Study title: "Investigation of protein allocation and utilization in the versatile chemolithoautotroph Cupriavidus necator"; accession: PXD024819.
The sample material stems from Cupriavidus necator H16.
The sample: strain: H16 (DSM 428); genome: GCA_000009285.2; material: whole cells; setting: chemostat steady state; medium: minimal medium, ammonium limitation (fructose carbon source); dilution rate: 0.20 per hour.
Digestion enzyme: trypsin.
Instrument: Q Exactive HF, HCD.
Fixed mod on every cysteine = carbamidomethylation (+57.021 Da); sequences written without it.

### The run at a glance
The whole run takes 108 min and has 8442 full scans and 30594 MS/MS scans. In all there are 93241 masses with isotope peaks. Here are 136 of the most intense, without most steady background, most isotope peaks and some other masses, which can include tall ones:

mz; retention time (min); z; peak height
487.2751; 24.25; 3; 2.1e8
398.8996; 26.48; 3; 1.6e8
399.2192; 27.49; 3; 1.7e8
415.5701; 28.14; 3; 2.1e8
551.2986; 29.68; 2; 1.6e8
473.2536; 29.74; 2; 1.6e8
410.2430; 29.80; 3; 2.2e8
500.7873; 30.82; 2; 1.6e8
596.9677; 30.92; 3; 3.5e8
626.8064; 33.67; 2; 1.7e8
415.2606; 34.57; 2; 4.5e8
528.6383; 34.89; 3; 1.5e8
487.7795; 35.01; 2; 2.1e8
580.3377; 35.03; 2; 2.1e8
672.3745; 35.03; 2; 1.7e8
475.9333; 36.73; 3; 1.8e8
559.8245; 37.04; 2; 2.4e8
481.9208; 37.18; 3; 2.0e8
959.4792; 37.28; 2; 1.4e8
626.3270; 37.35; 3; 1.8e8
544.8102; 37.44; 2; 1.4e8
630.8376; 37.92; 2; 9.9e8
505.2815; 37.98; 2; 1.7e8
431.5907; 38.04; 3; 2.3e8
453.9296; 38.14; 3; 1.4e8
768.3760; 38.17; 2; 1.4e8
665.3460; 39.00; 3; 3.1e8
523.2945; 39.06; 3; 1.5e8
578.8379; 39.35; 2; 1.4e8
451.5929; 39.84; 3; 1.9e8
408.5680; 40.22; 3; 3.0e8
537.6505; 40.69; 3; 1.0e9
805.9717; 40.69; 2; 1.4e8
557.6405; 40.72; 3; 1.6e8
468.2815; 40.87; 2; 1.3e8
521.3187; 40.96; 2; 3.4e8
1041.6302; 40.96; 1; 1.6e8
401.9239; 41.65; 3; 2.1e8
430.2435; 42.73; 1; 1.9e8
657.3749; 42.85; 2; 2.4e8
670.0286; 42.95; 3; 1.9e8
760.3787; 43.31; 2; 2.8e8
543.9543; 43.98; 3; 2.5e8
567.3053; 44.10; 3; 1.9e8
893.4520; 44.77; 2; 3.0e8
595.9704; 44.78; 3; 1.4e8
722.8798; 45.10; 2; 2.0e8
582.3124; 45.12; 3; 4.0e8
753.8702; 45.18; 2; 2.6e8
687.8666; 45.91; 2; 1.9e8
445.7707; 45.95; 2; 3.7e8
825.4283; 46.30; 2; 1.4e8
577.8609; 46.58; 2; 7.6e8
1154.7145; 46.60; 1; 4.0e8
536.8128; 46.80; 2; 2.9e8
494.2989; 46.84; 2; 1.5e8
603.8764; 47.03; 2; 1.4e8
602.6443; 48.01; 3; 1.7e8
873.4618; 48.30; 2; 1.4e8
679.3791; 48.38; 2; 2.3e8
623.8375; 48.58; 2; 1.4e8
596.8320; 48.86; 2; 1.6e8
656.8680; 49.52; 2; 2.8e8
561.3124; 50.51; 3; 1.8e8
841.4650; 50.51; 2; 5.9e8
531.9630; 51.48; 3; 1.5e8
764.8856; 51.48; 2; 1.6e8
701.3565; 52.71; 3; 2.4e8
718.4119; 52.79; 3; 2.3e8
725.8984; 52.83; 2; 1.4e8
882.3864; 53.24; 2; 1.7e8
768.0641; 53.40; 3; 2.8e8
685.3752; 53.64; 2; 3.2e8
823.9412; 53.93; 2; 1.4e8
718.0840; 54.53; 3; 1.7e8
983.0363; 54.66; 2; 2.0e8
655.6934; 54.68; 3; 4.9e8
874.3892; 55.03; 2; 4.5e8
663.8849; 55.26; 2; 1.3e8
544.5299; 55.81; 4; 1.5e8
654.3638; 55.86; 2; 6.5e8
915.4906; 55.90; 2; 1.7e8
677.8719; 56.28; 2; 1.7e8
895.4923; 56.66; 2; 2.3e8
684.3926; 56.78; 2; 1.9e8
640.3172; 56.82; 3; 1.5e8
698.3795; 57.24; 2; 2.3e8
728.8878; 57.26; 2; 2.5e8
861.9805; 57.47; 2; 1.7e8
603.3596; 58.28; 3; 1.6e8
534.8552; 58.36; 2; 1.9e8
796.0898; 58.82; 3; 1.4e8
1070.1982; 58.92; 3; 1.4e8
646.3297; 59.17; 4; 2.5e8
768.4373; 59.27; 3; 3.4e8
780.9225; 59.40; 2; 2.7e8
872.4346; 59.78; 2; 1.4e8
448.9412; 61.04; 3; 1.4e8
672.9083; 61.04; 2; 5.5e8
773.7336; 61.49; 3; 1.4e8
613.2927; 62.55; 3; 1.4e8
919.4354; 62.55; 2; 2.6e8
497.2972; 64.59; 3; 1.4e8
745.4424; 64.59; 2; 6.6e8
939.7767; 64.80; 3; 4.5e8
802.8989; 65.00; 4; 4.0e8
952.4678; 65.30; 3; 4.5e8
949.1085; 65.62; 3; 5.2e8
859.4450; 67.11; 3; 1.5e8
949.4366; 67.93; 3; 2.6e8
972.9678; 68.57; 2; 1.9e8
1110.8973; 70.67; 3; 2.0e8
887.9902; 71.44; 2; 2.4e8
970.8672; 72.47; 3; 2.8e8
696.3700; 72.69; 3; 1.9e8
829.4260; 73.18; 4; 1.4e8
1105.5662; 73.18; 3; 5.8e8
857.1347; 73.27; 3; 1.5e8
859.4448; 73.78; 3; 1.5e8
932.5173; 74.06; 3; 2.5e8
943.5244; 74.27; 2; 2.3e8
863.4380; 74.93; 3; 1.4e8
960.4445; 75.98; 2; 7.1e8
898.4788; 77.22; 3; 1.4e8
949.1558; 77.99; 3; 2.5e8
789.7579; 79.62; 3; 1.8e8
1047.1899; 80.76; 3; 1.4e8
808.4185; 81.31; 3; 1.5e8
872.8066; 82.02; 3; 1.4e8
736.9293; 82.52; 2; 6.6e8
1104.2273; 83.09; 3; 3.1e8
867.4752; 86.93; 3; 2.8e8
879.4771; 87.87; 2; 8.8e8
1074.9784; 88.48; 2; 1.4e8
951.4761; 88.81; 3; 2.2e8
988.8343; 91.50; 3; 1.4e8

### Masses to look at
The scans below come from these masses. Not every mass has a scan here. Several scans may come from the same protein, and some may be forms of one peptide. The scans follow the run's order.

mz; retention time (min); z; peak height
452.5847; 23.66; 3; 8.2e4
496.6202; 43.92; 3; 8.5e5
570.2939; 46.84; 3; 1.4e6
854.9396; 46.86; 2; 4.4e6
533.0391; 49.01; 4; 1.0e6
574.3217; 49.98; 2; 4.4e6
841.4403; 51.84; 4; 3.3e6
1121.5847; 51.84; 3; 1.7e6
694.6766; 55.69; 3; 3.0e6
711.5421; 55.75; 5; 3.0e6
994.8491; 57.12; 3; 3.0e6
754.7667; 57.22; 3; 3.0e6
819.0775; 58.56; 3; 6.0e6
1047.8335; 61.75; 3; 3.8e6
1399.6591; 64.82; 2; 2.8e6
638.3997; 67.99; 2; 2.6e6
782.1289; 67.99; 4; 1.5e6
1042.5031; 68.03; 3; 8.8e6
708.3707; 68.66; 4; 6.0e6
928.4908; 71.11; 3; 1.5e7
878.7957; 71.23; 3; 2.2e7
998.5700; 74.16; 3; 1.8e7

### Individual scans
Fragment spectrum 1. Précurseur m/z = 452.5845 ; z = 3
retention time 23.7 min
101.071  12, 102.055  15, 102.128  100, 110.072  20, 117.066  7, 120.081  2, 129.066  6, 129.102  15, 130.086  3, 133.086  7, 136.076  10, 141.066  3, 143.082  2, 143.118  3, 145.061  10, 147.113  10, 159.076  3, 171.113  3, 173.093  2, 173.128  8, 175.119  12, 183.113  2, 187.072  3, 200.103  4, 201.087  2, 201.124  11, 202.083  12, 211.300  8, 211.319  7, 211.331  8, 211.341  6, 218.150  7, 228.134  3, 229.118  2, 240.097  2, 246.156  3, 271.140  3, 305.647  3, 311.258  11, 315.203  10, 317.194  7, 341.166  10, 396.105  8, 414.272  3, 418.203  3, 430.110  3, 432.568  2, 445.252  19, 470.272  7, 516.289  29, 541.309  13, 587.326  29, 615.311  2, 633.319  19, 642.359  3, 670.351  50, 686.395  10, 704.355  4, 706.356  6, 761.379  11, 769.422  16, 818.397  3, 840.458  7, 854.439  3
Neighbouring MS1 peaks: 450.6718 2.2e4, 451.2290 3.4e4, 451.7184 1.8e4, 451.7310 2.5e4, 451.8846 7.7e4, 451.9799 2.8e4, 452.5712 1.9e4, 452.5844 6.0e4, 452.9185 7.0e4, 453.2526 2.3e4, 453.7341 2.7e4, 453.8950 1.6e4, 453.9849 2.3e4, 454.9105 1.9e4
Suggested sequence: RAIEAEVAAQAAR (99%)
From: FadR family transcriptional regulator (H16_A1563, Q0KBC6)
Fragment matches:
m/z 101.07: Q immonium
m/z 102.06: E immonium
m/z 175.12: y1
m/z 246.16: y2
m/z 271.14: int AAQ
m/z 317.19: y3
m/z 445.25: y4
m/z 470.27: b4
m/z 516.29: y5
m/z 541.31: b5
m/z 587.33: y6
m/z 642.36: a6
m/z 670.35: b6
m/z 686.40: y7
m/z 769.42: b7
m/z 840.46: b8

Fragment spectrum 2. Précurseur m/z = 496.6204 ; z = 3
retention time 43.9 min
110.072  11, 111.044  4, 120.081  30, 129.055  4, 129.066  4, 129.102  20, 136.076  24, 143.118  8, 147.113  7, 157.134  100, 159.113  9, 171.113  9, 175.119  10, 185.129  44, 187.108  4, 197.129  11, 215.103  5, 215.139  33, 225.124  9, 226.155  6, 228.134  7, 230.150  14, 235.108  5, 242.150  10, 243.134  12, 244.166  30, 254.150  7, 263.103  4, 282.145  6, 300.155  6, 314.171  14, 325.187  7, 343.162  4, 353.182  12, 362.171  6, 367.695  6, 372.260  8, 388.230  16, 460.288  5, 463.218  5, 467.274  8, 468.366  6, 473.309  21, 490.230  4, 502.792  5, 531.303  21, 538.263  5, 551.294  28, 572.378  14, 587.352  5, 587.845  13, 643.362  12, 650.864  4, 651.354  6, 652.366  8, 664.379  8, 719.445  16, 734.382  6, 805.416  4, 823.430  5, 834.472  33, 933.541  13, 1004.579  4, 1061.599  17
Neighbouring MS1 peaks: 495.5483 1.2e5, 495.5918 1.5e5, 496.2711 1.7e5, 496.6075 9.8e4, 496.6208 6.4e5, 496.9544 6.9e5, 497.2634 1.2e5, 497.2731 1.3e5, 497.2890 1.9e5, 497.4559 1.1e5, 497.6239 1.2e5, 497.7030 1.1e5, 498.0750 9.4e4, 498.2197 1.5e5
Suggested sequence: ALELGAVDFVTKPK (99%)
From: Protein-glutamate methylesterase/protein-glutamine glutaminase (cheB, Q0K4N0)
Fragment matches:
m/z 120.08: F immonium
m/z 129.07: int GA
m/z 129.10: y1-H2O
m/z 143.12: int LG-CO
m/z 147.11: y1
m/z 157.13: a2
m/z 171.11: int LG
m/z 185.13: b2
m/z 187.11: int VD-CO
m/z 215.10: int VD
m/z 215.14: int LE-CO
m/z 225.12: int LE-H2O
m/z 226.16: y2-H2O
m/z 228.13: int GAV
m/z 230.15: int TK
m/z 235.11: int DF-CO
m/z 242.15: int LGA
m/z 243.13: int LE
m/z 244.17: y2
m/z 263.10: int DF
m/z 282.15: int ELG-H2O
m/z 300.16: int ELG
m/z 314.17: b3
m/z 343.16: int GAVD
m/z 362.17: int VDF
m/z 372.26: y3
m/z 463.22: int DFVT
m/z 467.27: y8++
m/z 473.31: y4
m/z 502.79: y9++
m/z 531.30: y10++
m/z 572.38: y5
m/z 587.85: y11++
m/z 643.36: y12-H2O++
m/z 652.37: y12++
m/z 719.45: y6
m/z 834.47: y7
m/z 933.54: y8
m/z 1004.58: y9
m/z 1061.60: y10

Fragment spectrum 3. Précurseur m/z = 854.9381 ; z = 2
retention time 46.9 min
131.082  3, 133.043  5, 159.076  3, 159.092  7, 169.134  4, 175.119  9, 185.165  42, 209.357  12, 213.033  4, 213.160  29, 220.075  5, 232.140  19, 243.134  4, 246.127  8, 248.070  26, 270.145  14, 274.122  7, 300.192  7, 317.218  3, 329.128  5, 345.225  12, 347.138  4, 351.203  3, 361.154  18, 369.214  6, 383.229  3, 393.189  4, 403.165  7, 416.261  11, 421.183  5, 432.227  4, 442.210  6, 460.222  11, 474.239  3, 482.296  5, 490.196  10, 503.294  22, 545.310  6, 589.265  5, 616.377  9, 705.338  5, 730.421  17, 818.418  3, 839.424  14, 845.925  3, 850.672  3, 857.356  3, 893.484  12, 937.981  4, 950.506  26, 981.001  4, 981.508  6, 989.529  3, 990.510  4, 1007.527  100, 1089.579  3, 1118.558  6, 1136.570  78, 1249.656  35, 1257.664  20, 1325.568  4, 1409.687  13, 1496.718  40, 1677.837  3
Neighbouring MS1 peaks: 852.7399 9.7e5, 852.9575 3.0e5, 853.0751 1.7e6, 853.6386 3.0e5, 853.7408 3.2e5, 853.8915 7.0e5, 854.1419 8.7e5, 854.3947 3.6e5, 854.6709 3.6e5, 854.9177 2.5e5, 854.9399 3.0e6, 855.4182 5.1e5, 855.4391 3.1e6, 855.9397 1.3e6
Suggested sequence: IVSCLEGGYNLSALGR (99%)
From: Deacetylase, histone deacetylase family (H16_A0809, Q0KDG5)
Fragment matches:
m/z 131.08: int SA-CO
m/z 133.04: C(cam) immonium
m/z 159.08: int SA
m/z 175.12: y1
m/z 185.17: a2
m/z 213.16: b2
m/z 220.08: int SC-CO
m/z 232.14: y2
m/z 243.13: int LE
m/z 246.13: int CL-CO
m/z 248.07: int SC
m/z 274.12: int CL
m/z 300.19: b3
m/z 329.13: int VSC-H2O
m/z 345.23: y3
m/z 347.14: int VSC
m/z 361.15: int SCL
m/z 403.17: int CLE
m/z 416.26: y4
m/z 432.23: a4
m/z 442.21: b4-H2O
m/z 460.22: b4
m/z 490.20: int SCLE
m/z 503.29: y5
m/z 616.38: y6
m/z 730.42: y7
m/z 845.93: precursor-H2O++
m/z 893.48: y8
m/z 950.51: y9
m/z 1007.53: y10
m/z 1118.56: y11-H2O
m/z 1136.57: y11
m/z 1249.66: y12
m/z 1409.69: y13
m/z 1496.72: y14

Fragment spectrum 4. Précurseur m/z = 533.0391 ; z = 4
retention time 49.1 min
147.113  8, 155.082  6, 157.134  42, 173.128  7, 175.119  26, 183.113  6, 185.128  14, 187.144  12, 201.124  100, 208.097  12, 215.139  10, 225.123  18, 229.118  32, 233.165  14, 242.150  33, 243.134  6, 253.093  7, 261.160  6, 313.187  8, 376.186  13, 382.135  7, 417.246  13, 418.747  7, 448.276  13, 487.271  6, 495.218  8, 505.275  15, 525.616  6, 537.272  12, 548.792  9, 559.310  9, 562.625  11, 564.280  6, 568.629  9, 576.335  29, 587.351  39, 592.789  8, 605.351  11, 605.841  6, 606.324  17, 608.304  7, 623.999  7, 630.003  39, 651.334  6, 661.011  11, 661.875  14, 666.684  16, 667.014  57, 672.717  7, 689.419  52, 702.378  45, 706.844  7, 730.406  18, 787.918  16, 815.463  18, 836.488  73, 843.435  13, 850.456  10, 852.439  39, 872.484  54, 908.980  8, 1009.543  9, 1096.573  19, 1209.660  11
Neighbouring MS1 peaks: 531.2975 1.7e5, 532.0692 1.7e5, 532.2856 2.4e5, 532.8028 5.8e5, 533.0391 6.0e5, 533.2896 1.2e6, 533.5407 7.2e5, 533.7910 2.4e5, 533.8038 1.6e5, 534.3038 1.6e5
Suggested sequence: LQAIEDHLISHGLDGLLER (99%)
From: Deacetylase, histone deacetylase family (H16_A0809, Q0KDG5)
Fragment matches:
m/z 157.13: int AI-CO
m/z 173.13: int IS-CO
m/z 175.12: y1
m/z 183.11: int IS-H2O
m/z 185.13: int AI
m/z 201.12: int IS
m/z 215.14: int IE-CO
m/z 225.12: b2-NH3
m/z 229.12: int LD
m/z 242.15: b2
m/z 243.13: int IE
m/z 253.09: int DH
m/z 313.19: b3
m/z 382.14: int EDH
m/z 417.25: y3
m/z 487.27: y13+++
m/z 495.22: int IEDH
m/z 505.28: y9++
m/z 525.62: y14+++
m/z 548.79: y10++
m/z 568.63: y15+++
m/z 587.35: y5
m/z 606.32: y16+++
m/z 630.00: y17+++
m/z 661.88: y12++
m/z 702.38: y6
m/z 730.41: y13++
m/z 787.92: y14++
m/z 815.46: y7
m/z 843.44: y15-H2O++
m/z 852.44: y15++
m/z 872.48: y8
m/z 908.98: y16++
m/z 1009.54: y9
m/z 1096.57: y10
m/z 1209.66: y11

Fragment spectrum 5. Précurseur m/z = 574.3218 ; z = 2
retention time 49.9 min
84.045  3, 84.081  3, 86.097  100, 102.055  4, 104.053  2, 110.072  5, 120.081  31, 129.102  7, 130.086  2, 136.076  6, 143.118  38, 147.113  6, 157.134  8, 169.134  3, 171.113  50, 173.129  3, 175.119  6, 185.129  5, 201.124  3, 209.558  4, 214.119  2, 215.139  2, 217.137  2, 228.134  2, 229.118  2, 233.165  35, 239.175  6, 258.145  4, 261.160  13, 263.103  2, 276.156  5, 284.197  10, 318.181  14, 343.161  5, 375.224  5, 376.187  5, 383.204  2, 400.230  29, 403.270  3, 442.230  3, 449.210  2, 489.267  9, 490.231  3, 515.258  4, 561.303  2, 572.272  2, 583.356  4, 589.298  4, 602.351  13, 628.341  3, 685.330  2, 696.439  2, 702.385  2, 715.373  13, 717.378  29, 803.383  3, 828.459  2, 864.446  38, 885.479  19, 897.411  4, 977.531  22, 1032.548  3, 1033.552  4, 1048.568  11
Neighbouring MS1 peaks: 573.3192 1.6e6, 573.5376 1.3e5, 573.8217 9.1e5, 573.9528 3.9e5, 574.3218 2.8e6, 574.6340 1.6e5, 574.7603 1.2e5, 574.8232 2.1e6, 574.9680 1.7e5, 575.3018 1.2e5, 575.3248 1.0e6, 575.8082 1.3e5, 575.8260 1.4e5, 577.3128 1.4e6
Suggested sequence: VALFDLNVEK (99%)
From: SDR family NAD(P)-dependent oxidoreductase (H16_B0713, Q0K3B4)
Fragment matches:
m/z 84.05: E-H2O immonium
m/z 84.08: K-NH3 immonium
m/z 86.10: L/I immonium
m/z 102.06: E immonium
m/z 120.08: F immonium
m/z 129.10: y1-H2O
m/z 130.09: y1-NH3
m/z 143.12: a2
m/z 147.11: y1
m/z 157.13: int AL-CO
m/z 171.11: b2
m/z 185.13: int AL
m/z 201.12: int DL-CO
m/z 214.12: int NV
m/z 228.13: int LN
m/z 229.12: int DL
m/z 233.17: int LF-CO
m/z 258.15: y2-H2O
m/z 261.16: int LF
m/z 263.10: int FD
m/z 276.16: y2
m/z 284.20: b3
m/z 343.16: int DLN
m/z 375.22: y3
m/z 376.19: int LFD
m/z 442.23: int DLNV
m/z 489.27: y4
m/z 490.23: int FDLN
m/z 602.35: y5
m/z 717.38: y6
m/z 864.45: y7
m/z 977.53: y8
m/z 1048.57: y9

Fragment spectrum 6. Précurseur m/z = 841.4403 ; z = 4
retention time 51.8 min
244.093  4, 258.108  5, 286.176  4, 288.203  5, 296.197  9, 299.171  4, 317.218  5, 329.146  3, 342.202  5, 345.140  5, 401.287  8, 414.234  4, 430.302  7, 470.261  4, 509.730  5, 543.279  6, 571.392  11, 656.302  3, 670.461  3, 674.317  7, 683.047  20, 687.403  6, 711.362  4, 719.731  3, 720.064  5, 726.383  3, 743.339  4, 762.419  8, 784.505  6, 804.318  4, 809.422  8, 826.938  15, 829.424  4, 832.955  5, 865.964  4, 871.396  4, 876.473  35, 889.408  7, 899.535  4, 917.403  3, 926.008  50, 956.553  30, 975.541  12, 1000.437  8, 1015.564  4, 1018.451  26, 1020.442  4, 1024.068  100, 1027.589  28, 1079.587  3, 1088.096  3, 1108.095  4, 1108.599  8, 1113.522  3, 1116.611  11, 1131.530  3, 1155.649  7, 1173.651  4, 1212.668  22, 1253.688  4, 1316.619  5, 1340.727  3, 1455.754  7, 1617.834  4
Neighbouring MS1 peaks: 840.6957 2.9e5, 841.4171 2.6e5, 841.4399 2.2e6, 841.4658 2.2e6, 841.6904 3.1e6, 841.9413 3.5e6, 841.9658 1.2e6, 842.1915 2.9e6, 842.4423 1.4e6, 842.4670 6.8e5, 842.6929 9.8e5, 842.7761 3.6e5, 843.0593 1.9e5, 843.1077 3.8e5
Suggested sequence: TIAQEMSQELGQPVVVENRPGAGGNIAADLVAK (99%)
From: Probable extra-cytoplasmic solute receptor (H16_B0053, Q0K565)
Fragment matches:
m/z 244.09: int EN
m/z 258.11: int QE
m/z 286.18: b3
m/z 296.20: int PVV
m/z 299.17: int LGQ
m/z 317.22: y3
m/z 329.15: int AQE
m/z 345.14: int SQE
m/z 414.23: b4
m/z 430.30: y4
m/z 543.28: b5
m/z 656.30: b6-H2O
m/z 674.32: b6
m/z 683.05: y21+++
m/z 687.40: y7
m/z 743.34: b7-H2O
m/z 762.42: y16++
m/z 826.94: y17++
m/z 871.40: b8-H2O
m/z 876.47: y18++
m/z 889.41: b8
m/z 926.01: y19++
m/z 975.54: y20++
m/z 1000.44: b9-H2O
m/z 1015.56: y21-NH3++
m/z 1018.45: b9
m/z 1024.07: y21++
m/z 1079.59: y22-NH3++
m/z 1088.10: y22++
m/z 1108.10: y23-NH3++
m/z 1108.60: y23-NH3++ isotope
m/z 1113.52: b10-H2O
m/z 1116.61: y23++
m/z 1131.53: b10
m/z 1253.69: y14
m/z 1316.62: b12
Probable co-eluting peptide: LLDQGQAGDNVGLLLR, charge 2, m/z 841.47; its peaks: y2 288.20, b3 342.20, y3 401.29, b4 470.26, y5 571.39, y6 670.46, b7 726.38, y7 784.51, y8 899.54, y9 956.55, y10 1027.59, y11 1155.65, y12 1212.67, y13 1340.73, y14 1455.75

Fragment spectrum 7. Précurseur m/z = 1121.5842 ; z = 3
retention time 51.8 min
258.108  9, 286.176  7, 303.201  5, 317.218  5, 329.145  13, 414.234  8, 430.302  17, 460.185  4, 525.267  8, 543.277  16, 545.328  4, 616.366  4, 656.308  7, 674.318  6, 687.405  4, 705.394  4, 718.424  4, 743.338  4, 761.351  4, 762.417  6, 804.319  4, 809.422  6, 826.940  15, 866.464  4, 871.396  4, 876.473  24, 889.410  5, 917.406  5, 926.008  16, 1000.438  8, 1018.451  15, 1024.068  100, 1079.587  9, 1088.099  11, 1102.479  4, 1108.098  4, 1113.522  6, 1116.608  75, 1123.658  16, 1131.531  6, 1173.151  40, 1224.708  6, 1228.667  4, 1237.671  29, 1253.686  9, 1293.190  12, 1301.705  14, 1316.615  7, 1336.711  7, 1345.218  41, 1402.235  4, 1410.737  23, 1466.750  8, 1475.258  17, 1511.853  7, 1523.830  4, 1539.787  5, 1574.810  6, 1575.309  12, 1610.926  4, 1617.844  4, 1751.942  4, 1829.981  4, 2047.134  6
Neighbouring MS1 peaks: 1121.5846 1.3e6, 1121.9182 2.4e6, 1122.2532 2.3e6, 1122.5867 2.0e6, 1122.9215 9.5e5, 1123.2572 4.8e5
The same neutral mass as scan 6, at another charge and at about the same time. Recurring here: scan 6's y14, y16++, y17++, y18++, y19++, y21++, y22++ and y23++.
Suggested sequence: TIAQEMSQELGQPVVVENRPGAGGNIAADLVAK (99%)
From: Probable extra-cytoplasmic solute receptor (H16_B0053, Q0K565)
Fragment matches:
m/z 258.11: int QE
m/z 286.18: b3
m/z 317.22: y3
m/z 329.15: int AQE
m/z 414.23: b4
m/z 430.30: y4
m/z 460.19: int AQEM
m/z 525.27: b5-H2O
m/z 543.28: b5
m/z 545.33: y5
m/z 616.37: y6
m/z 656.31: b6-H2O
m/z 674.32: b6
m/z 687.41: y7
m/z 705.39: y15++
m/z 743.34: b7-H2O
m/z 761.35: b7
m/z 762.42: y16++
m/z 826.94: y17++
m/z 871.40: b8-H2O
m/z 876.47: y18++
m/z 889.41: b8
m/z 926.01: y19++
m/z 1000.44: b9-H2O
m/z 1018.45: b9
m/z 1024.07: y21++
m/z 1079.59: y22-NH3++
m/z 1088.10: y22++
m/z 1108.10: y23-NH3++
m/z 1113.52: b10-H2O
m/z 1116.61: y23++
m/z 1131.53: b10
m/z 1173.15: y24++
m/z 1228.67: y25-H2O++
m/z 1237.67: y25++
m/z 1253.69: y14
m/z 1293.19: y26-NH3++
m/z 1301.71: y26++
m/z 1316.62: b12
m/z 1336.71: y27-NH3++
m/z 1345.22: y27++
m/z 1402.24: y28-NH3++
m/z 1410.74: y28++
m/z 1466.75: y29-NH3++
m/z 1475.26: y29++
m/z 1523.83: y16
m/z 1574.81: y31++
m/z 1575.31: y31++ isotope
m/z 1751.94: y18
m/z 2047.13: y21

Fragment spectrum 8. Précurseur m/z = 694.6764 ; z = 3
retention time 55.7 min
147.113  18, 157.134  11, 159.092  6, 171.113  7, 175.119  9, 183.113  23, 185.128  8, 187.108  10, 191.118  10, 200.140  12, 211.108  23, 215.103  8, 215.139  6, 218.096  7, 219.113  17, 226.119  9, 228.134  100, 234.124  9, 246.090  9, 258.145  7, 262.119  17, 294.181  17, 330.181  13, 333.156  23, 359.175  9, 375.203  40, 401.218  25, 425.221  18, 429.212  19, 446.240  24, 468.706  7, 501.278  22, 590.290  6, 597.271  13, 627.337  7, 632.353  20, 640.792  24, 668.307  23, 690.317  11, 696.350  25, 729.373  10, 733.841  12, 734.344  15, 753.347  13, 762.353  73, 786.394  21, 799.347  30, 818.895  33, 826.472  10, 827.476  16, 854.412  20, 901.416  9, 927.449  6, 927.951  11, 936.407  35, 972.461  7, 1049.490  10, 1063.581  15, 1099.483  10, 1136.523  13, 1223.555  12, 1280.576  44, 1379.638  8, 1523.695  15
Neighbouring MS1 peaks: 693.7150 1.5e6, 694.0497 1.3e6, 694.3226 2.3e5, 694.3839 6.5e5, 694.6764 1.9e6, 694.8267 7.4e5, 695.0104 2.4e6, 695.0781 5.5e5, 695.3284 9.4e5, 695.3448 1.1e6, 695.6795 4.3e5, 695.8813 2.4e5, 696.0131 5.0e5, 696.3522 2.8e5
Suggested sequence: LNFAIGSVGSSLHMAGDMFK (99%)
From: Probable extra-cytoplasmic solute receptor (H16_B0053, Q0K565)
Fragment matches:
m/z 147.11: y1
m/z 157.13: int AI-CO
m/z 171.11: int IG
m/z 185.13: int AI
m/z 187.11: int SV
m/z 191.12: int FA-CO
m/z 200.14: a2
m/z 211.11: b2-NH3
m/z 219.11: int FA
m/z 228.13: b2
m/z 234.12: int NF-CO
m/z 258.15: int IGS
m/z 262.12: int NF
m/z 294.18: y2
m/z 333.16: int NFA
m/z 375.20: b3
m/z 425.22: y3
m/z 429.21: b4-NH3
m/z 446.24: b4
m/z 468.71: y8++
m/z 597.27: y5
m/z 640.79: y12++
m/z 668.31: y6
m/z 733.84: y14++
m/z 734.34: y14++ isotope
m/z 753.35: y15-H2O++
m/z 762.35: y15++
m/z 799.35: y7
m/z 818.90: y16++
m/z 854.41: y17++
m/z 927.95: y18++
m/z 936.41: y8
m/z 1049.49: y9
m/z 1136.52: y10
m/z 1223.56: y11
m/z 1280.58: y12
m/z 1379.64: y13
m/z 1523.70: y15

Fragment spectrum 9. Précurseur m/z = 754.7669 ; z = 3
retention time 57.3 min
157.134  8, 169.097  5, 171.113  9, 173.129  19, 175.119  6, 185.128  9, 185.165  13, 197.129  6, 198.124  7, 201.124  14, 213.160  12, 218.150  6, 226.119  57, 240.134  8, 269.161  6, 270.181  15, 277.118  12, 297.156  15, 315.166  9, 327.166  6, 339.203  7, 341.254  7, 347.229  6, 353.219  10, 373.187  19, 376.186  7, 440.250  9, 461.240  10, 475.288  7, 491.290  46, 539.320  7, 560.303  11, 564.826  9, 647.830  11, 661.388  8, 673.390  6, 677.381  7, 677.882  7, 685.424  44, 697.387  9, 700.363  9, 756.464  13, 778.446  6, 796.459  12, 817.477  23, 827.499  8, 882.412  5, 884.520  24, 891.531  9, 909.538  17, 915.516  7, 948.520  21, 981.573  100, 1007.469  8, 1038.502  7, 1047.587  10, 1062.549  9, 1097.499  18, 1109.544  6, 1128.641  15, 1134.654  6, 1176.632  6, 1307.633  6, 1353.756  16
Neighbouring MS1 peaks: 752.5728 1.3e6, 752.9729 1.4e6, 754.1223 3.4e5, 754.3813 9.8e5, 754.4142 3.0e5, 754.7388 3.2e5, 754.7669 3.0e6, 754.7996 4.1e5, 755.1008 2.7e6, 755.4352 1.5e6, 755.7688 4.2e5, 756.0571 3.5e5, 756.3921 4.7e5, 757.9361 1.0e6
Suggested sequence: VLGVTSPAALPQFPGAAPIGATVK (99%)
From: Probable extra-cytoplasmic solute receptor (H16_B0053, Q0K565)
Fragment matches:
m/z 157.13: int AL-CO
m/z 169.10: int PA
m/z 171.11: int LG
m/z 185.13: int AL
m/z 185.17: a2
m/z 198.12: int PQ-CO
m/z 201.12: y4-NH3++
m/z 213.16: b2
m/z 226.12: int PQ
m/z 240.13: int PAA
m/z 270.18: b3
m/z 297.16: int PGAA
m/z 327.17: int SPAA
m/z 339.20: int LPQ
m/z 347.23: y3
m/z 353.22: int PAAL
m/z 373.19: int PQF
m/z 440.25: int PIGAT
m/z 475.29: y5
m/z 491.29: y11++
m/z 539.32: b6-H2O
m/z 564.83: y12++
m/z 677.38: y14++
m/z 677.88: y14++ isotope
m/z 685.42: y7
m/z 756.46: y8
m/z 778.45: b9-H2O
m/z 796.46: b9
m/z 827.50: y9
m/z 884.52: y10
m/z 891.53: b10-H2O
m/z 909.54: b10
m/z 981.57: y11
m/z 1128.64: y12
m/z 1134.65: b12
m/z 1353.76: y14

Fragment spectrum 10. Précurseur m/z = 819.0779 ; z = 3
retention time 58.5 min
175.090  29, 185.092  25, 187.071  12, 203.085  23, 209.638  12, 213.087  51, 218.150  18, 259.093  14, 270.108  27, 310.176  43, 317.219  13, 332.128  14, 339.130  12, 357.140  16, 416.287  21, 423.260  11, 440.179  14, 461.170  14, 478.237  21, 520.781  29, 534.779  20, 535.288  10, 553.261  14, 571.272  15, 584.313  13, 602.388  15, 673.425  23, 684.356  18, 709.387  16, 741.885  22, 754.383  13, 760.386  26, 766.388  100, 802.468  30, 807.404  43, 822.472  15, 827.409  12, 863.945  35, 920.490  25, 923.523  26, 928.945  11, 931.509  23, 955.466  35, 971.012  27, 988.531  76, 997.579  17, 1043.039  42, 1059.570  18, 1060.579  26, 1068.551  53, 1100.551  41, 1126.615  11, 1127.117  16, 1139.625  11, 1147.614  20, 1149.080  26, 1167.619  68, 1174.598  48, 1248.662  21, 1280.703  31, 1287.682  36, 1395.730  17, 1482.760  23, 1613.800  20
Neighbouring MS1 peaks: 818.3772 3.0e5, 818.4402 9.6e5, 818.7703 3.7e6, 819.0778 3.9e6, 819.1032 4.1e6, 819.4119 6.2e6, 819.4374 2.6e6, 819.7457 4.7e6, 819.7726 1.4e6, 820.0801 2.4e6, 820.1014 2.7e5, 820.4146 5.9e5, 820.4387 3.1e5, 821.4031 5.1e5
Suggested sequence: SAPDGSTLLMSFTSHTINATLYK (99%)
From: Probable extra-cytoplasmic solute receptor (H16_B0053, Q0K565)
Fragment matches:
m/z 270.11: int PDG
m/z 310.18: y2
m/z 357.14: int PDGS
m/z 423.26: y3
m/z 571.27: int PDGSTL
m/z 709.39: y6
m/z 741.89: y13++
m/z 766.39: y21+++
m/z 807.40: y14++
m/z 822.47: y7
m/z 863.95: y15++
m/z 920.49: y16++
m/z 923.52: y8
m/z 971.01: y17++
m/z 1043.04: y19++
m/z 1060.58: y9
m/z 1100.55: y20++
m/z 1147.61: y10
m/z 1149.08: y21++
m/z 1248.66: y11
m/z 1395.73: y12
m/z 1482.76: y13
m/z 1613.80: y14

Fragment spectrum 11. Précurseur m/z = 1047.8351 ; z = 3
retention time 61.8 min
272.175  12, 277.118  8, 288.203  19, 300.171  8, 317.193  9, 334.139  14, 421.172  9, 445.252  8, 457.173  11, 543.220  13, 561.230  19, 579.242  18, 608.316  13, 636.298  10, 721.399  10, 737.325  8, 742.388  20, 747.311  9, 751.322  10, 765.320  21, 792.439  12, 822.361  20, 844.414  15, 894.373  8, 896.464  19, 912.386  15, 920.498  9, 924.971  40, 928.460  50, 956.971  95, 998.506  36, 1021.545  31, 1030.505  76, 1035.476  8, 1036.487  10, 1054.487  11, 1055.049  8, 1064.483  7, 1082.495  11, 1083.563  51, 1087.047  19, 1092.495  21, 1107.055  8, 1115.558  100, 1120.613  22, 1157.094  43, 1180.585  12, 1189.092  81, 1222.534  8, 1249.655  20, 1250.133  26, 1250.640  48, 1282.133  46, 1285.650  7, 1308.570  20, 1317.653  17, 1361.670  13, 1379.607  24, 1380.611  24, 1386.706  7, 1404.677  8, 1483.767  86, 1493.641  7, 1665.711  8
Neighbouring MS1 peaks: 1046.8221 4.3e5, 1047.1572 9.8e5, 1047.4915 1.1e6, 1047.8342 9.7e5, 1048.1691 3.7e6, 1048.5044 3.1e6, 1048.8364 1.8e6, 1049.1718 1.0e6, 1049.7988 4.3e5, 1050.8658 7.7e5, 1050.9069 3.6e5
Suggested sequence: GFESSAWFGLFGPAGM(ox)PHEVTQALYQAAR (99%)
From: Probable extra-cytoplasmic solute receptor (H16_B0053, Q0K565)
Fragment matches:
m/z 277.12: int FE
m/z 317.19: y3
m/z 334.14: b3
m/z 421.17: b4
m/z 445.25: y4
m/z 561.23: b6-H2O
m/z 579.24: b6
m/z 608.32: y5
m/z 721.40: y6
m/z 737.33: a7
m/z 742.39: y13++
m/z 747.31: b7-H2O
m/z 765.32: b7
m/z 792.44: y7
m/z 844.41: y15++
m/z 894.37: b8-H2O
m/z 896.46: y17-CH4SO++
m/z 912.39: b8
m/z 920.50: y8
m/z 924.97: y18-CH4SO++
m/z 928.46: y17++
m/z 956.97: y18++
m/z 998.51: y19-CH4SO++
m/z 1021.55: y9
m/z 1030.51: y19++
m/z 1055.05: y20-CH4SO++
m/z 1064.48: b10-H2O
m/z 1082.50: b10
m/z 1083.56: y21-CH4SO++
m/z 1087.05: y20++
m/z 1115.56: y21++
m/z 1120.61: y10
m/z 1157.09: y22-CH4SO++
m/z 1180.59: y22-NH3++
m/z 1189.09: y22++
m/z 1249.66: y11
m/z 1250.13: y23-CH4SO++
m/z 1250.64: y23-CH4SO++ isotope
m/z 1282.13: y23++
m/z 1285.65: y24-CH4SO++
m/z 1317.65: y24++
m/z 1386.71: y12
m/z 1404.68: y26++
m/z 1483.77: y13

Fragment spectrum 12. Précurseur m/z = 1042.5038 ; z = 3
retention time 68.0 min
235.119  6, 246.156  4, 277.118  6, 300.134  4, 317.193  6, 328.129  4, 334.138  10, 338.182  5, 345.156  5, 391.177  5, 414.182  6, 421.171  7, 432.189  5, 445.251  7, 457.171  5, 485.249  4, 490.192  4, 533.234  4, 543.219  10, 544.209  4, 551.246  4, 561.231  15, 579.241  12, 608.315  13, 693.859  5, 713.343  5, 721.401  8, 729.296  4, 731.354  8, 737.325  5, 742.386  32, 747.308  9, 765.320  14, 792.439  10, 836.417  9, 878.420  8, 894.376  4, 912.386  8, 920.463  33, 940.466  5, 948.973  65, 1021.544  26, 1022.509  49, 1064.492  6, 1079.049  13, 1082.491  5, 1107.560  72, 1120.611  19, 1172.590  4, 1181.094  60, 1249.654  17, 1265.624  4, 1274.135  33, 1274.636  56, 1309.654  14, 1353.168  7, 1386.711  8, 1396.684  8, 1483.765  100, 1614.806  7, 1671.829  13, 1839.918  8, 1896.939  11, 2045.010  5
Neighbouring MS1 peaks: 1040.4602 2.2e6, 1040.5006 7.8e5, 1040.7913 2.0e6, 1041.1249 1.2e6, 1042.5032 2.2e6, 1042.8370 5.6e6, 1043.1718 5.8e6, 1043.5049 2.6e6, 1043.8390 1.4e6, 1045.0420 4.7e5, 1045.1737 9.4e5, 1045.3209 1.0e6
Relative to scan 11, this peptide measures about 15.99 Da lighter. Shared peaks include that scan's y6, y7, y9, y10, y11, y12, y13 and y13++. Moved by the same mass, divided by the ion's charge: scan 11's y15++ to 836.42, y17++ to 920.46, y18++ to 948.97, y19++ to 1022.51, y20++ to 1079.05.
Suggested sequence: GFESSAWFGLFGPAGMPHEVTQALYQAAR (99%)
From: Probable extra-cytoplasmic solute receptor (H16_B0053, Q0K565)
Fragment matches:
m/z 235.12: int PH
m/z 246.16: y2
m/z 277.12: int FE
m/z 317.19: y3
m/z 334.14: b3
m/z 345.16: int SAW
m/z 391.18: int WFG
m/z 421.17: b4
m/z 432.19: int SSAW
m/z 445.25: y4
m/z 490.19: b5-H2O
m/z 551.25: a6
m/z 561.23: b6-H2O
m/z 579.24: b6
m/z 608.32: y5
m/z 693.86: y12++
m/z 721.40: y6
m/z 737.33: a7
m/z 742.39: y13++
m/z 747.31: b7-H2O
m/z 765.32: b7
m/z 792.44: y7
m/z 836.42: y15++
m/z 894.38: b8-H2O
m/z 912.39: b8
m/z 920.46: y17++
m/z 940.47: y18-NH3++
m/z 948.97: y18++
m/z 1021.54: y9
m/z 1022.51: y19++
m/z 1064.49: b10-H2O
m/z 1079.05: y20++
m/z 1082.49: b10
m/z 1107.56: y21++
m/z 1120.61: y10
m/z 1172.59: y22-NH3++
m/z 1181.09: y22++
m/z 1249.65: y11
m/z 1265.62: y23-NH3++
m/z 1274.14: y23++
m/z 1274.64: y23++ isotope
m/z 1309.65: y24++
m/z 1353.17: y25++
m/z 1386.71: y12
m/z 1396.68: y26++
m/z 1483.77: y13
m/z 1614.81: y14
m/z 1671.83: y15
m/z 1839.92: y17
m/z 1896.94: y18

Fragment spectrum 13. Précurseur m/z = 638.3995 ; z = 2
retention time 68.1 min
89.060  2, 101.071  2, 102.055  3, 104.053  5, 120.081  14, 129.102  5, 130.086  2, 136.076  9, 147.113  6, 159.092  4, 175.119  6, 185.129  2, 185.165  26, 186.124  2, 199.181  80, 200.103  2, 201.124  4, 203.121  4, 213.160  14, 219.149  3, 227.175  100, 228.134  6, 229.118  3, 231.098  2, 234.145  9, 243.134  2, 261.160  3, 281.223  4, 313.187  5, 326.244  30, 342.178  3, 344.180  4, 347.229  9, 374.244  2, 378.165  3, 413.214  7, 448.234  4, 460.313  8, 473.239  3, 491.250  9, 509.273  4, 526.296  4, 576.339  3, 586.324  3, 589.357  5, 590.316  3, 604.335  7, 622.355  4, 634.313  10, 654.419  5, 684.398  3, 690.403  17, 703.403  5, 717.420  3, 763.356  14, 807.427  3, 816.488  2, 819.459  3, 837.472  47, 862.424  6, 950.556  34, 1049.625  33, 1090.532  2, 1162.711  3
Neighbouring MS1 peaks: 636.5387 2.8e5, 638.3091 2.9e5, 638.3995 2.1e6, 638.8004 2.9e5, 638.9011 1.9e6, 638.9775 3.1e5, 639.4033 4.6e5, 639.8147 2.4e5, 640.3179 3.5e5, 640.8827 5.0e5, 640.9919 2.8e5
Suggested sequence: LLVIFTELLSK (99%)
From: LysR family transcriptional regulator (phcA, Q0K702)
Fragment matches:
m/z 102.06: E immonium
m/z 120.08: F immonium
m/z 129.10: y1-H2O
m/z 130.09: y1-NH3
m/z 147.11: y1
m/z 185.17: int LV-CO
m/z 199.18: a2
m/z 201.12: int LS
m/z 213.16: int LV
m/z 227.18: b2
m/z 231.10: int TE
m/z 234.15: y2
m/z 243.13: int EL
m/z 261.16: int IF
m/z 326.24: b3
m/z 344.18: int TEL
m/z 347.23: y3
m/z 378.17: int FTE
m/z 460.31: y4
m/z 491.25: int IFTE
m/z 589.36: y5
m/z 690.40: y6
m/z 816.49: b7
m/z 819.46: y7-H2O
m/z 837.47: y7
m/z 950.56: y8
m/z 1049.63: y9
m/z 1162.71: y10

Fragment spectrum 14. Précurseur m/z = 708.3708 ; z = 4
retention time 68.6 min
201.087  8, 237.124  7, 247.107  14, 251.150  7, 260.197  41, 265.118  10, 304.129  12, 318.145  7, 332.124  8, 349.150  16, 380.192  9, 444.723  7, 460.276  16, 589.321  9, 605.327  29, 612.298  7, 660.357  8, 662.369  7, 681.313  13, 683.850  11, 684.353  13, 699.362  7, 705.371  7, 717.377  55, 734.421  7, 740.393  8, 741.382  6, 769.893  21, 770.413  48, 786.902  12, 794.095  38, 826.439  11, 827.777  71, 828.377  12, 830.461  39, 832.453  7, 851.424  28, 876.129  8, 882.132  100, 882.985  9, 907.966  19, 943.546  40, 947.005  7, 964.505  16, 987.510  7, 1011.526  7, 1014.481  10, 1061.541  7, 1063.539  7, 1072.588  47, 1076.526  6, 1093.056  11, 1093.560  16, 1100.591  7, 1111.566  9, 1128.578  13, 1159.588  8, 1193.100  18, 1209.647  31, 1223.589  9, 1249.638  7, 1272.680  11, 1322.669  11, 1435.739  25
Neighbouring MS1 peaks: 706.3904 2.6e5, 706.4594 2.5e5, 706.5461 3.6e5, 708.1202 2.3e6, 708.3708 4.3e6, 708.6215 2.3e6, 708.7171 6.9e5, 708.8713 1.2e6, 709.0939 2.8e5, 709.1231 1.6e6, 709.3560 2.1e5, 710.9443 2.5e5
Suggested sequence: GQYTAPLRDMQFVLHELLGAEAELK via the M+1 peak (99%)
From: 3-methylmercaptopropionyl-CoA dehydrogenase (acaD, Q0KEG1)
Fragment matches:
m/z 201.09: int AE
m/z 237.12: int YT-CO
m/z 247.11: int YT-H2O
m/z 251.15: int LH
m/z 260.20: y2
m/z 265.12: int YT
m/z 332.12: b3-NH3
m/z 349.15: b3
m/z 380.19: int LHE
m/z 460.28: y4
m/z 589.32: y5
m/z 605.33: y11++
m/z 660.36: y6
m/z 699.36: y7-H2O
m/z 717.38: y7
m/z 770.41: y20+++
m/z 794.10: y21+++
m/z 827.78: y22+++
m/z 830.46: y8
m/z 882.13: y23+++
m/z 943.55: y9
m/z 1072.59: y10
m/z 1209.65: y11

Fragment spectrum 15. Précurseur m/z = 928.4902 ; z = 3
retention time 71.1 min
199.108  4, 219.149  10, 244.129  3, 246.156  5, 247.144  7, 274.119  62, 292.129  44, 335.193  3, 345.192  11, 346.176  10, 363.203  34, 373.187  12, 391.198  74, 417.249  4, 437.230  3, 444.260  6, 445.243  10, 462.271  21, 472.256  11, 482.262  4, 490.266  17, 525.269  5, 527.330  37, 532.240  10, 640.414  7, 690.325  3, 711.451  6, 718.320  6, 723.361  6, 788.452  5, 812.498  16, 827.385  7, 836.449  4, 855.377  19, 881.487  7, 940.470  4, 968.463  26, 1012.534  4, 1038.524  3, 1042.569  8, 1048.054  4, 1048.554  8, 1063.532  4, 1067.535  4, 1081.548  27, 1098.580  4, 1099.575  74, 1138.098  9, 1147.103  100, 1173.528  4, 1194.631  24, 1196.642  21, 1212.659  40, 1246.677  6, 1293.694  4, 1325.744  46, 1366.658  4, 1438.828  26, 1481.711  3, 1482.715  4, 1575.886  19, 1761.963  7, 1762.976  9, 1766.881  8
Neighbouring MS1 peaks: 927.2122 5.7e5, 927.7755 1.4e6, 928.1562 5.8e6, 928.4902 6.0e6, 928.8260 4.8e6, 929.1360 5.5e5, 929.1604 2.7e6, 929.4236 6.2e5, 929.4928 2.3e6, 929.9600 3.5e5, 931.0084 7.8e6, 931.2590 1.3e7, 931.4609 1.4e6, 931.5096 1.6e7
Suggested sequence: GSFVVPTAFDWHLLIGDDTALPAIAR via the M+1 peak (99%)
From: Siderophore-interacting protein (H16_B1184, Q0K1Z9)
Fragment matches:
m/z 199.11: int PT
m/z 219.15: int FV-CO
m/z 246.16: y2
m/z 247.14: int FV
m/z 274.12: b3-H2O
m/z 292.13: b3
m/z 363.20: a4
m/z 373.19: b4-H2O
m/z 391.20: b4
m/z 437.23: int WHL
m/z 462.27: a5
m/z 472.26: b5-H2O
m/z 490.27: b5
m/z 527.33: y5
m/z 532.24: int PTAFD
m/z 640.41: y6
m/z 711.45: y7
m/z 718.32: int PTAFDW
m/z 788.45: y15++
m/z 812.50: y8
m/z 881.49: y16++
m/z 1012.53: y18++
m/z 1048.05: y19++
m/z 1048.55: y19++ isotope
m/z 1098.58: y20++
m/z 1099.58: y11
m/z 1138.10: y21-H2O++
m/z 1147.10: y21++
m/z 1196.64: y22++
m/z 1212.66: y12
m/z 1325.74: y13
m/z 1438.83: y14
m/z 1575.89: y15
m/z 1761.96: y16
m/z 1762.98: y16 isotope

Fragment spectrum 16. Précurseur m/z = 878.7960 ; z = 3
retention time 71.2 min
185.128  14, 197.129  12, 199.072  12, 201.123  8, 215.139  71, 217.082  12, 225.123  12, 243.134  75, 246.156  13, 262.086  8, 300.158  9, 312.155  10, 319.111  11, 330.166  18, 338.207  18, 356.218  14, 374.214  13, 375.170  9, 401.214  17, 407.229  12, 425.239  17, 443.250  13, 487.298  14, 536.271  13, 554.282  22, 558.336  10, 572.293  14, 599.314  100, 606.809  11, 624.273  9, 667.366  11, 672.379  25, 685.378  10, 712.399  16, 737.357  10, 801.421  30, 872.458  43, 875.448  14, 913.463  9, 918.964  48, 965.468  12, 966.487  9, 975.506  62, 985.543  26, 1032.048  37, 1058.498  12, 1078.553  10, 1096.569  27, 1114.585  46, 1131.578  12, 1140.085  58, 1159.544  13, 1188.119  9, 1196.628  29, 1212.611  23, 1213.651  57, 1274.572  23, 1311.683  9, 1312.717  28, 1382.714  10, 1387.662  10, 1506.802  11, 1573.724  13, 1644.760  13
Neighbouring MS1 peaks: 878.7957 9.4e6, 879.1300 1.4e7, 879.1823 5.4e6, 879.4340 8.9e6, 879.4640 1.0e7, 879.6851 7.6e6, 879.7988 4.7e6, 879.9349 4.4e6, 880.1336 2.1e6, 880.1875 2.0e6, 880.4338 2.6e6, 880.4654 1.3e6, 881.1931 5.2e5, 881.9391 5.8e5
Suggested sequence: unidentified

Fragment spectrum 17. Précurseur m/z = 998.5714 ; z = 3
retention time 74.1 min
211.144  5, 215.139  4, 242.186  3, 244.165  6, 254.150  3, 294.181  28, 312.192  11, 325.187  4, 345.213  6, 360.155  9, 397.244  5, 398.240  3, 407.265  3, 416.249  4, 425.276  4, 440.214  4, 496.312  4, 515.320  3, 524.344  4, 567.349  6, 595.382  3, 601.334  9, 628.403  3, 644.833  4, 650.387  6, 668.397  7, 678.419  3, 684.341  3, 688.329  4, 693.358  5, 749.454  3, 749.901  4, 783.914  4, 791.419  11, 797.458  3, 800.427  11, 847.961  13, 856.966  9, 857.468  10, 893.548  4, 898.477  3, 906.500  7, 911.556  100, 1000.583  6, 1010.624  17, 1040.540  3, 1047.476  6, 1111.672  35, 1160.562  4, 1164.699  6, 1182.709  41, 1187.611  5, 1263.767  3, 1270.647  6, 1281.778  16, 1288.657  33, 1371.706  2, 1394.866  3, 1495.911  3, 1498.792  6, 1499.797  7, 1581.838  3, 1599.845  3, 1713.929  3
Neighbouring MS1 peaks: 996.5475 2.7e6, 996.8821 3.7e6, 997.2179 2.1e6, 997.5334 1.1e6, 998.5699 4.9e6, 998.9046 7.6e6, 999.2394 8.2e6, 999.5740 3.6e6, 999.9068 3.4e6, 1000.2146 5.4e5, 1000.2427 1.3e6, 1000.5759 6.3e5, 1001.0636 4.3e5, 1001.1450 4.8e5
Suggested sequence: KLPFDPVQDFTPITLVATVPSVLVATPK (99%)
From: Probable extra-cytoplasmic solute receptor (H16_B0053, Q0K565)
Fragment matches:
m/z 211.14: int LP
m/z 215.14: int IT
m/z 242.19: b2
m/z 244.17: y2
m/z 294.18: int TPI-H2O
m/z 312.19: int TPI
m/z 325.19: int PVQ
m/z 345.21: y3
m/z 360.16: int PFD
m/z 397.24: int PSVL
m/z 398.24: y4-H2O
m/z 416.25: y4
m/z 425.28: int PITL
m/z 440.21: int DPVQ
m/z 496.31: int PSVLV
m/z 515.32: y5
m/z 524.34: int PITLV
m/z 567.35: int PSVLVA
m/z 595.38: int PITLVA
m/z 601.33: b5
m/z 628.40: y6
m/z 644.83: b11++
m/z 688.33: int PVQDFT
m/z 693.36: b12++
m/z 749.90: b13++
m/z 791.42: b14-H2O++
m/z 797.46: b7
m/z 800.43: b14++
m/z 847.96: b15-H2O++
m/z 856.97: b15++
m/z 857.47: b15++ isotope
m/z 893.55: y9-H2O
m/z 906.50: b16++
m/z 911.56: y9
m/z 1010.62: y10
m/z 1040.54: b9
m/z 1111.67: y11
m/z 1164.70: y12-H2O
m/z 1182.71: y12
m/z 1187.61: b10
m/z 1263.77: y13-H2O
m/z 1270.65: b11-H2O
m/z 1281.78: y13
m/z 1288.66: b11
m/z 1394.87: y14
m/z 1495.91: y15
m/z 1498.79: b13
m/z 1499.80: b13 isotope
m/z 1581.84: b14-H2O
m/z 1599.85: b14

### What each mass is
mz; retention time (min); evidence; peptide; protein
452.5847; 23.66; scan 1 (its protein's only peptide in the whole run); RAIEAEVAAQAAR; FadR family transcriptional regulator (Q0KBC6) (rests on one peptide)
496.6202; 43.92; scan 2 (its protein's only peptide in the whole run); ALELGAVDFVTKPK; cheB (rests on one peptide)
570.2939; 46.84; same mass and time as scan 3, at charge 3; IVSCLEGGYNLSALGR; Deacetylase, histone deacetylase family (Q0KDG5)
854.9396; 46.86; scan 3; IVSCLEGGYNLSALGR; Deacetylase, histone deacetylase family (Q0KDG5)
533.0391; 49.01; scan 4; LQAIEDHLISHGLDGLLER; Deacetylase, histone deacetylase family (Q0KDG5)
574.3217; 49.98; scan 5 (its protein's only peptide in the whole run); VALFDLNVEK; SDR family NAD(P)-dependent oxidoreductase (Q0K3B4) (rests on one peptide)
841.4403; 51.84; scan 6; TIAQEMSQELGQPVVVENRPGAGGNIAADLVAK; Probable extra-cytoplasmic solute receptor (Q0K565)
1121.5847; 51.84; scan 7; TIAQEMSQELGQPVVVENRPGAGGNIAADLVAK; Probable extra-cytoplasmic solute receptor (Q0K565)
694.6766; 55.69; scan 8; LNFAIGSVGSSLHMAGDMFK; Probable extra-cytoplasmic solute receptor (Q0K565)
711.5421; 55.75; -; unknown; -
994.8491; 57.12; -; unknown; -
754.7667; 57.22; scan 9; VLGVTSPAALPQFPGAAPIGATVK; Probable extra-cytoplasmic solute receptor (Q0K565)
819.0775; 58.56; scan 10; SAPDGSTLLMSFTSHTINATLYK; Probable extra-cytoplasmic solute receptor (Q0K565)
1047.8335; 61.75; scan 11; GFESSAWFGLFGPAGM(ox)PHEVTQALYQAAR; Probable extra-cytoplasmic solute receptor (Q0K565)
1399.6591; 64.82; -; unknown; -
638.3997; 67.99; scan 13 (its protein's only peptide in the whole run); LLVIFTELLSK; phcA (rests on one peptide)
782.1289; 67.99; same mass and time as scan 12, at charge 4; GFESSAWFGLFGPAGMPHEVTQALYQAAR; Probable extra-cytoplasmic solute receptor (Q0K565)
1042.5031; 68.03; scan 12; GFESSAWFGLFGPAGMPHEVTQALYQAAR; Probable extra-cytoplasmic solute receptor (Q0K565)
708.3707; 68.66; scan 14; GQYTAPLRDMQFVLHELLGAEAELK via the M+1 peak; acaD
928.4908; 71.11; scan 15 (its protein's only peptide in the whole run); GSFVVPTAFDWHLLIGDDTALPAIAR via the M+1 peak; Siderophore-interacting protein (Q0K1Z9) (rests on one peptide)
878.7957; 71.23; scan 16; unknown; -
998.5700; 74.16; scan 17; KLPFDPVQDFTPITLVATVPSVLVATPK; Probable extra-cytoplasmic solute receptor (Q0K565)

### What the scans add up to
- Scans 3 and 4: 2 peptides of Deacetylase, histone deacetylase family (H16_A0809, Q0KDG5). These scans cover residues 27-45 and 280-295 of its 307 residues.
- Scans 6, 7, 8, 9, 10, 11, 12 and 17: 6 peptides of Probable extra-cytoplasmic solute receptor (H16_B0053, Q0K565). These scans cover residues 74-157, 177-196 and 244-296 of its 346 residues.